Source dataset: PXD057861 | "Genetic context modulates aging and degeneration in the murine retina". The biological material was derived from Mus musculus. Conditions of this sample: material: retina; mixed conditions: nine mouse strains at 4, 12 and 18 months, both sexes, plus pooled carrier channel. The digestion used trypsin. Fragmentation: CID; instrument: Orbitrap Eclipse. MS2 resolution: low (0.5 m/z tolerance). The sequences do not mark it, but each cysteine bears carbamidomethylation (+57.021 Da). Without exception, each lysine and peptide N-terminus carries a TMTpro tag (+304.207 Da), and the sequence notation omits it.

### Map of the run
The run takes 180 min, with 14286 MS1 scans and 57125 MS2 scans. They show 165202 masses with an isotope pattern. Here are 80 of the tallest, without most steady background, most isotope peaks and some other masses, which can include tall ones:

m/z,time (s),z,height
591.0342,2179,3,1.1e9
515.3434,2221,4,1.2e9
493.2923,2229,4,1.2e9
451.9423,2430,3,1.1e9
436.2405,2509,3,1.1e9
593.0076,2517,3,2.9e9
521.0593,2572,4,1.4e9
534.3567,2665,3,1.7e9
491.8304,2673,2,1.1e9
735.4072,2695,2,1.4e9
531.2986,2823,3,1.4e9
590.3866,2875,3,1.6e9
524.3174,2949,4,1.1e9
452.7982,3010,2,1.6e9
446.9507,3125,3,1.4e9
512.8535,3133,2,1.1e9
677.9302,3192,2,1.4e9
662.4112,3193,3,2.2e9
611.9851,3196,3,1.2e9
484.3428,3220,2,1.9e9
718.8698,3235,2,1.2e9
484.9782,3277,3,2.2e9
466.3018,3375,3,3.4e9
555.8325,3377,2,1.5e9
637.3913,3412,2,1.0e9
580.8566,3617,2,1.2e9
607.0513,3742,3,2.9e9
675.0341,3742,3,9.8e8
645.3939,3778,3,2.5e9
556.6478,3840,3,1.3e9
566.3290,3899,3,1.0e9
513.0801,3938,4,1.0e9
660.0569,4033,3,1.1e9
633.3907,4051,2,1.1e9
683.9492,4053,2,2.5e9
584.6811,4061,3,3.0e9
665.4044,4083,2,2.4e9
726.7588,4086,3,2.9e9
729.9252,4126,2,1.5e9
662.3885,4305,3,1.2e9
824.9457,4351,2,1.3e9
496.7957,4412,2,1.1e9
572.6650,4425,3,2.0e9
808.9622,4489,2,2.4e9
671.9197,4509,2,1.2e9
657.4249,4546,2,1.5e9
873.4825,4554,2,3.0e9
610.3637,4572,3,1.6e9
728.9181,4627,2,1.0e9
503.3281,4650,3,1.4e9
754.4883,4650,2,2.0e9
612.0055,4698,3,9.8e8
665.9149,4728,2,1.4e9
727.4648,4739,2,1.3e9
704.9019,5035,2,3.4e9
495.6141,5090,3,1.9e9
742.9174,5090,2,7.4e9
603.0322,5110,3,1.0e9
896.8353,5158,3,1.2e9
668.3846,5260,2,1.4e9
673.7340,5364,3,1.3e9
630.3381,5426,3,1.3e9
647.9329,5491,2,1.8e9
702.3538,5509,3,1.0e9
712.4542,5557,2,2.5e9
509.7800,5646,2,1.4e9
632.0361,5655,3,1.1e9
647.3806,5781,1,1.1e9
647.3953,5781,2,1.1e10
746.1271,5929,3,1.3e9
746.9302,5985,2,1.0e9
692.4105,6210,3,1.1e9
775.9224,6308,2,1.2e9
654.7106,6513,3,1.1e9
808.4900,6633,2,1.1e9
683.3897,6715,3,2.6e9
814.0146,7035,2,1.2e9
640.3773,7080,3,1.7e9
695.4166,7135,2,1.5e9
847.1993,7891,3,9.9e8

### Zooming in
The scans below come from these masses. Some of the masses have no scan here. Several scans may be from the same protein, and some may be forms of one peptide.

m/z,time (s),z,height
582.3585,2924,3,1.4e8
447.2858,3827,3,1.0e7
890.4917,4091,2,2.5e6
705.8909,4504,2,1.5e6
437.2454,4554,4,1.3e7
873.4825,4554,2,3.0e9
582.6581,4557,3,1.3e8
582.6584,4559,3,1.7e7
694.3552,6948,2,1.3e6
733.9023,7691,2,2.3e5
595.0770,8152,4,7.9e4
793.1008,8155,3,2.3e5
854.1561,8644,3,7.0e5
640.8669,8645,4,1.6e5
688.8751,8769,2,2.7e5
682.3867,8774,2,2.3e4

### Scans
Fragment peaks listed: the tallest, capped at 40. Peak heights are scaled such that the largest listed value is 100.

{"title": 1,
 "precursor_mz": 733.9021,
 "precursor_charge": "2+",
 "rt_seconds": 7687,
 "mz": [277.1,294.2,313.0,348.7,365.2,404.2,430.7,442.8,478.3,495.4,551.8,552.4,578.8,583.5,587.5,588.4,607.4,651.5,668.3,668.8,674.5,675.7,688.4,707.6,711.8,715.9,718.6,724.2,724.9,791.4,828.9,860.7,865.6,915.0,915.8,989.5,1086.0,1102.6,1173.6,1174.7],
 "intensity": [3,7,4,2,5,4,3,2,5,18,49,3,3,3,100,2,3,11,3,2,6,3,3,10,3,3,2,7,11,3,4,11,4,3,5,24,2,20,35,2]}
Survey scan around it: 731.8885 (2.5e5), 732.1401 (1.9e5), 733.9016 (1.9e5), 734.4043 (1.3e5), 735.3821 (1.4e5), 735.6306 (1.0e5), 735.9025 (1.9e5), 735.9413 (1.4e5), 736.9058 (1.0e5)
Rank 1: VAQAWELAQF
Confidence: 99%
Other possibilities: none found
Source protein: Sphingomyelin phosphodiesterase 2 (Smpd2, O70572)
Peak annotations:
y2: 294.2
y3: 365.2
y4: 478.3
y5: 607.4
b1: 404.2
b4: 674.5
b5: 860.7
b6: 989.5
b7: 1102.6
b8: 1173.6
y2-NH3: 277.1
parent-H2O^2: 724.9
b8+i: 1174.7

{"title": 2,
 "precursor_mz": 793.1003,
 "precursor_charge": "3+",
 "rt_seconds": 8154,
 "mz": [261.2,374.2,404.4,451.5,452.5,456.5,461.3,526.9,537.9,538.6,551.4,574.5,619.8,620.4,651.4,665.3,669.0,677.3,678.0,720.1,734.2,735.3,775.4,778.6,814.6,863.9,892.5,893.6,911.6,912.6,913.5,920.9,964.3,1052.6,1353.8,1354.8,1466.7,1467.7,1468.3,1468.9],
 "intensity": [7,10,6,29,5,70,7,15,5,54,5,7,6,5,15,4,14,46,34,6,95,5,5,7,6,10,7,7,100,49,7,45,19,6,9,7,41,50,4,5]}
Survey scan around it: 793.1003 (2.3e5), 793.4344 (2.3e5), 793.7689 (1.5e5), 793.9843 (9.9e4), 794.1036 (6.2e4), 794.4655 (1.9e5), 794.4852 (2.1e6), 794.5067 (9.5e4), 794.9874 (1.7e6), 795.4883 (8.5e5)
Rank 1: VFNLNCWDIPYLSK
Confidence: 99%
Other possibilities: none found
Source protein: Sphingomyelin phosphodiesterase 2 (Smpd2, O70572)
Peak annotations:
y1: 451.5
y2: 538.6
y3: 651.4
y4: 814.6
y5: 911.6
y5^2: 456.5
b1: 404.4
b2: 551.4
b3: 665.3
b4: 778.6
b5: 892.5
b6: 1052.6
b6^2: 526.9
b7^2: 619.8
b8: 1353.8
b8^2: 677.3
b9: 1466.7
b9^2: 734.2
b11^2: 863.9
b12^2: 920.9
b13^2: 964.3
y1+i: 452.5
y5+i: 912.6
b8+i: 1354.8

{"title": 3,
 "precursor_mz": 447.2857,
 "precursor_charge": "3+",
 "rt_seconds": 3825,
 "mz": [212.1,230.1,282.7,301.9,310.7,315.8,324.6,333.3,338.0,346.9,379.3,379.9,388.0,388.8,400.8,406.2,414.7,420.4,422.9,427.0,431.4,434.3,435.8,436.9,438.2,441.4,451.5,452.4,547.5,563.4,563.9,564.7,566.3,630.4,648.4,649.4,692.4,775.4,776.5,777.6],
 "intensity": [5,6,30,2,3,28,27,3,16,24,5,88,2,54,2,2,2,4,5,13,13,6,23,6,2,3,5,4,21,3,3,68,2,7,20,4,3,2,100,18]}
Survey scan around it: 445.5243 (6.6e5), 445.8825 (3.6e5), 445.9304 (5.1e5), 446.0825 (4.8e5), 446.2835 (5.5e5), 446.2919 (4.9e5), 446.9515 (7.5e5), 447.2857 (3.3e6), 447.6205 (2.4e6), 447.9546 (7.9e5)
Rank 1: ETLAGLK
Confidence: 80%
Other possibilities: none found
Source protein: Proliferation marker protein Ki-67 (Mki67, E9PVX6), if the peptide is right
Peak annotations:
y1: 451.5
y2^2: 282.7
y4: 692.4
y4^2: 346.9
b3: 648.4
b3^2: 324.6
b5: 776.5
b5^2: 388.8
b5-H2O^2: 379.9
a1: 406.2
b3+i: 649.4
b5+i: 777.6

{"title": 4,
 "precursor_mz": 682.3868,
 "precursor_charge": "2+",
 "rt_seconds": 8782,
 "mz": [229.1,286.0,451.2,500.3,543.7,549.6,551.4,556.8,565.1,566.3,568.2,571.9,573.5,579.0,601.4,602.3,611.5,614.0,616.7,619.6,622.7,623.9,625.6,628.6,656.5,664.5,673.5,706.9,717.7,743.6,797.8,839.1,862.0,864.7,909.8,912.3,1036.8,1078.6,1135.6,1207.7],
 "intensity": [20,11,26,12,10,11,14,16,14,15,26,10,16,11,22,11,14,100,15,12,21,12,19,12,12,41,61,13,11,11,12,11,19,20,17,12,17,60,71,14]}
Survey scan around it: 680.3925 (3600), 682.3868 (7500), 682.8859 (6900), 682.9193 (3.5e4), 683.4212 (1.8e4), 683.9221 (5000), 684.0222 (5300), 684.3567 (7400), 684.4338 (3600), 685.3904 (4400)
Rank 1: no confident match

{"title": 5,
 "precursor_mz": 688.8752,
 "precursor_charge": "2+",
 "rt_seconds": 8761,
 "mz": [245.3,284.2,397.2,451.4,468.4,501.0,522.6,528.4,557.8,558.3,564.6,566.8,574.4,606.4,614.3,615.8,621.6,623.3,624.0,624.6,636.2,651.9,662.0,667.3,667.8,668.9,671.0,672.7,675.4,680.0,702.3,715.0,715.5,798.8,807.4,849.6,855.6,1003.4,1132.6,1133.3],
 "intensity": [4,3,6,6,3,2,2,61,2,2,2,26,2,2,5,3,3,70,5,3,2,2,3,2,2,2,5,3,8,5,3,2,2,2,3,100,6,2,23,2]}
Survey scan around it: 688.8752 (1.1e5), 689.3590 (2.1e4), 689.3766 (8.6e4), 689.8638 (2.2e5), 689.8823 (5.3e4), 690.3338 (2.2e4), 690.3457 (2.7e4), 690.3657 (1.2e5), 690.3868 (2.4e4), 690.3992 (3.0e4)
Rank 1: YFSFPGELL
Confidence: 99%
Other possibilities: none found
Source protein: Excitatory amino acid transporter 1 (Slc1a3, P56564) (or a close relative)
Peak annotations:
y2: 245.3
y5: 528.4
y6: 675.4
b1: 468.4
b3: 702.3
b4: 849.6
b6: 1003.4
b7: 1132.6
parent-H2O^2: 680.0

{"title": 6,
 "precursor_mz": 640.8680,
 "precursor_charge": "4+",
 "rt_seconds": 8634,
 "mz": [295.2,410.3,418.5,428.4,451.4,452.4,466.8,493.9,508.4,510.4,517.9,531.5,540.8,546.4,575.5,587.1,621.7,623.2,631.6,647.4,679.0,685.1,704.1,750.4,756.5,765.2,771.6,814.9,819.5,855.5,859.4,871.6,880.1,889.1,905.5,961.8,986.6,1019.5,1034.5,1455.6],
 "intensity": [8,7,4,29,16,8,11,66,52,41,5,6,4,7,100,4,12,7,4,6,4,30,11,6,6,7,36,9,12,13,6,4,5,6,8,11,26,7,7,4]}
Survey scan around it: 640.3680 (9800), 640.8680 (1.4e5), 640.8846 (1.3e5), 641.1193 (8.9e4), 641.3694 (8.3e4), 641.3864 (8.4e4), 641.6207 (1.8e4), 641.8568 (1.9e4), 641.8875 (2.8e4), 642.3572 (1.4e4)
Rank 1: LQSGELSPEAVLFTYLGK
Confidence: 99%
Other possibilities: none found
Source protein: Fatty-acid amide hydrolase 1 (Faah, O08914)
Peak annotations:
y1: 451.4
y2: 508.4
y11^2: 771.6
y12^2: 814.9
y13^2: 871.6
b1: 418.5
b2: 546.4
b5: 819.5
b6^2: 466.8
b7: 1019.5
b7^2: 510.4
b12^2: 765.2
b14^2: 889.1
b14-H2O^2: 880.1
b15-H2O^2: 961.8

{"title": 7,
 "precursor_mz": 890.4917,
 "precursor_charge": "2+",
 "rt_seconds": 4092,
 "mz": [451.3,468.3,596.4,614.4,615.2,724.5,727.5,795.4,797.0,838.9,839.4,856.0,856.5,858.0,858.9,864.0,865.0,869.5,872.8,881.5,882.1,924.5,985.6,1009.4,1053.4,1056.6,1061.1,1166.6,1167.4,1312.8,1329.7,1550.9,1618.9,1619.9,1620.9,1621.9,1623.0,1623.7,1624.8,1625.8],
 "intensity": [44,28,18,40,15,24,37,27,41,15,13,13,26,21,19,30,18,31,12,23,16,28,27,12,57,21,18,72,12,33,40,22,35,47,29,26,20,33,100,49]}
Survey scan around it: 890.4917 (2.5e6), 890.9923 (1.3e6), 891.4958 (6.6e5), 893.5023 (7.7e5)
Rank 1: YQQAEELYK
Confidence: 99%
Other possibilities: none found
Source protein: Kinesin light chain 3 (Klc3, Q91W40)
Peak annotations:
y1: 451.3
y2: 614.4
y3: 727.5
y4: 856.5
y5: 985.6
y6: 1056.6
y8: 1312.8
b1: 468.3
b3: 724.5
b4: 795.4
b5: 924.5
b7: 1166.6
b8: 1329.7
b2 or y2-H2O: 596.4
parent-H2O^2: 881.5
y2+i: 615.2
b7+i: 1167.4

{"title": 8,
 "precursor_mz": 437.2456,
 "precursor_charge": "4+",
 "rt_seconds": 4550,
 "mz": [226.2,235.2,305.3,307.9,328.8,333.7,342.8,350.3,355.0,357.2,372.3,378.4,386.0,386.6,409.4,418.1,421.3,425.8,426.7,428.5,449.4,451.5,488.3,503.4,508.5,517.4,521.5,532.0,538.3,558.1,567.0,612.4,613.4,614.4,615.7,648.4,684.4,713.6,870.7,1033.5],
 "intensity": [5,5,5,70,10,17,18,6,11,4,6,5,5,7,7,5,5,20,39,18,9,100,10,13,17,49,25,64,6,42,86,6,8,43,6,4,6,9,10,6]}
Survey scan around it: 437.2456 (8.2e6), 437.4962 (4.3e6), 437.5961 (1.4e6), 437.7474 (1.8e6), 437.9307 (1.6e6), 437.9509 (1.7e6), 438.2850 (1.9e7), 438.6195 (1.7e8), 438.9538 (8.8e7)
Rank 1: ESYSVYVYK
Confidence: 99%
Other possibilities: none found
Source protein: Histone H2B type 1-C/E/G (H2bc4, Q6ZWY9) (or a close relative)
Peak annotations:
y1: 451.5
y1^2: 226.2
y2: 614.4
y2^2: 307.9
y3: 713.6
y5^2: 488.3
y6^2: 532.0
y7^2: 613.4
b2: 521.5
b3: 684.4
b3^2: 342.8
b4^2: 386.6
b5: 870.7
b6: 1033.5
b6^2: 517.4
b7^2: 567.0
b2-H2O: 503.4
b6-H2O^2: 508.5
b7-H2O^2: 558.1

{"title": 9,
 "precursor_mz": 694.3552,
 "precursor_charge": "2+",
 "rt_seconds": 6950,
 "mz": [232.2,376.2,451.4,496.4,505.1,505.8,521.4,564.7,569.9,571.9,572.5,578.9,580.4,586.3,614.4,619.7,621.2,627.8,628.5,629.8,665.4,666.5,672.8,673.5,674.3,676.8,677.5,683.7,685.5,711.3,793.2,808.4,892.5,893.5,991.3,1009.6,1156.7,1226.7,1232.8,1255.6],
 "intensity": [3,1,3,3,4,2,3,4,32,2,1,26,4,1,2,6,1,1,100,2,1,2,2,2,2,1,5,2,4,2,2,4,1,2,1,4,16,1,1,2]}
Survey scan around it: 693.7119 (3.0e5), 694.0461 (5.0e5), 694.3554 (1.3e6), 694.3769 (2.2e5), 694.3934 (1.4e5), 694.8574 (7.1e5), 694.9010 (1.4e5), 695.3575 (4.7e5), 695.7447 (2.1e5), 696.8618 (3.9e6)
Rank 1: AMGIMNSFVN
Confidence: 90%
Other possibilities: none found
Source protein: Histone H2B type 1-C/E/G (H2bc4, Q6ZWY9) (or a close relative)
Peak annotations:
y2: 232.2
y5: 580.4
y6: 711.3
b4: 677.5
b5: 808.4
b7: 1009.6
b8: 1156.7
b8^2: 578.9
parent-H2O^2: 685.5

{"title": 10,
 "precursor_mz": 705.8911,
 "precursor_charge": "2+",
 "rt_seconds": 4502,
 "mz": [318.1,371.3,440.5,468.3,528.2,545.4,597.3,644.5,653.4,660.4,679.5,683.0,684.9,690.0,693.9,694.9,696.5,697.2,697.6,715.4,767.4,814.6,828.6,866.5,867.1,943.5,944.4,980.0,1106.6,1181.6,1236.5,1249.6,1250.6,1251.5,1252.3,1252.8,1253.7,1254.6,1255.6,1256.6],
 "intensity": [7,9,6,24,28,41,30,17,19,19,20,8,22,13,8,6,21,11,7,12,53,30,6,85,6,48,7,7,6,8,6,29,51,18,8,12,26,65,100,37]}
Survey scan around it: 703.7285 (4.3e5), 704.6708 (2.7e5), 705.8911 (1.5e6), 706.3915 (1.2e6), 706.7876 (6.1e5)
Rank 1: YEVAVPLCR
Confidence: 99%
Other possibilities: none found
Source protein: Kinesin light chain 3 (Klc3, Q91W40)
Peak annotations:
y4: 545.4
y5: 644.5
y6: 715.4
y7: 814.6
y8: 943.5
b1: 468.3
b2: 597.3
b3: 696.5
b4: 767.4
b5: 866.5
y2-NH3: 318.1
y4-NH3: 528.2
a1: 440.5
parent-H2O^2: 697.2
y8+i: 944.4

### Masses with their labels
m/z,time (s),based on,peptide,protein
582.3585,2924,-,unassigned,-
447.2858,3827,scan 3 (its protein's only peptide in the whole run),ETLAGLK (uncertain),"Mki67, if the peptide is right (rests on one peptide)"
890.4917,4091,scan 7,YQQAEELYK,Klc3
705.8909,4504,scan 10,YEVAVPLCR,Klc3
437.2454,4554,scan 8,ESYSVYVYK,H2bc4 (or a close relative)
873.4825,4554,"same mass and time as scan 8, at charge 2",ESYSVYVYK,H2bc4 (or a close relative)
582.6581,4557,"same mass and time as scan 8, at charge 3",ESYSVYVYK,H2bc4 (or a close relative)
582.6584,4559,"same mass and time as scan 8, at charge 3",ESYSVYVYK,H2bc4 (or a close relative)
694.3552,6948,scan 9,AMGIMNSFVN,H2bc4 (or a close relative)
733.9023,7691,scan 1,VAQAWELAQF,Smpd2
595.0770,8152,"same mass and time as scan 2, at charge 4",VFNLNCWDIPYLSK,Smpd2
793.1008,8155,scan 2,VFNLNCWDIPYLSK,Smpd2
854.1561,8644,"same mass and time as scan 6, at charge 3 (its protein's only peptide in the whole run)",LQSGELSPEAVLFTYLGK,Faah (rests on one peptide)
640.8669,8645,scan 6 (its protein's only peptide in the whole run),LQSGELSPEAVLFTYLGK,Faah (rests on one peptide)
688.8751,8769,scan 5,YFSFPGELL,Slc1a3 (or a close relative)
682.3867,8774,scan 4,unassigned,-

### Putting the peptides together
- Scans 1 and 2: 2 peptides of Sphingomyelin phosphodiesterase 2 (Smpd2, O70572). These scans cover residues 11-24 and 153-162 of its 419 residues.
- Scans 7 and 10: 2 peptides of Kinesin light chain 3 (Klc3, Q91W40). These scans cover residues 223-231 and 391-399 of its 508 residues.
- Scans 8 and 9: 2 peptides of Histone H2B type 1-C/E/G (H2bc4, Q6ZWY9). These scans cover residues 36-44 and 59-68 of its 126 residues. Each could also come from a close relative.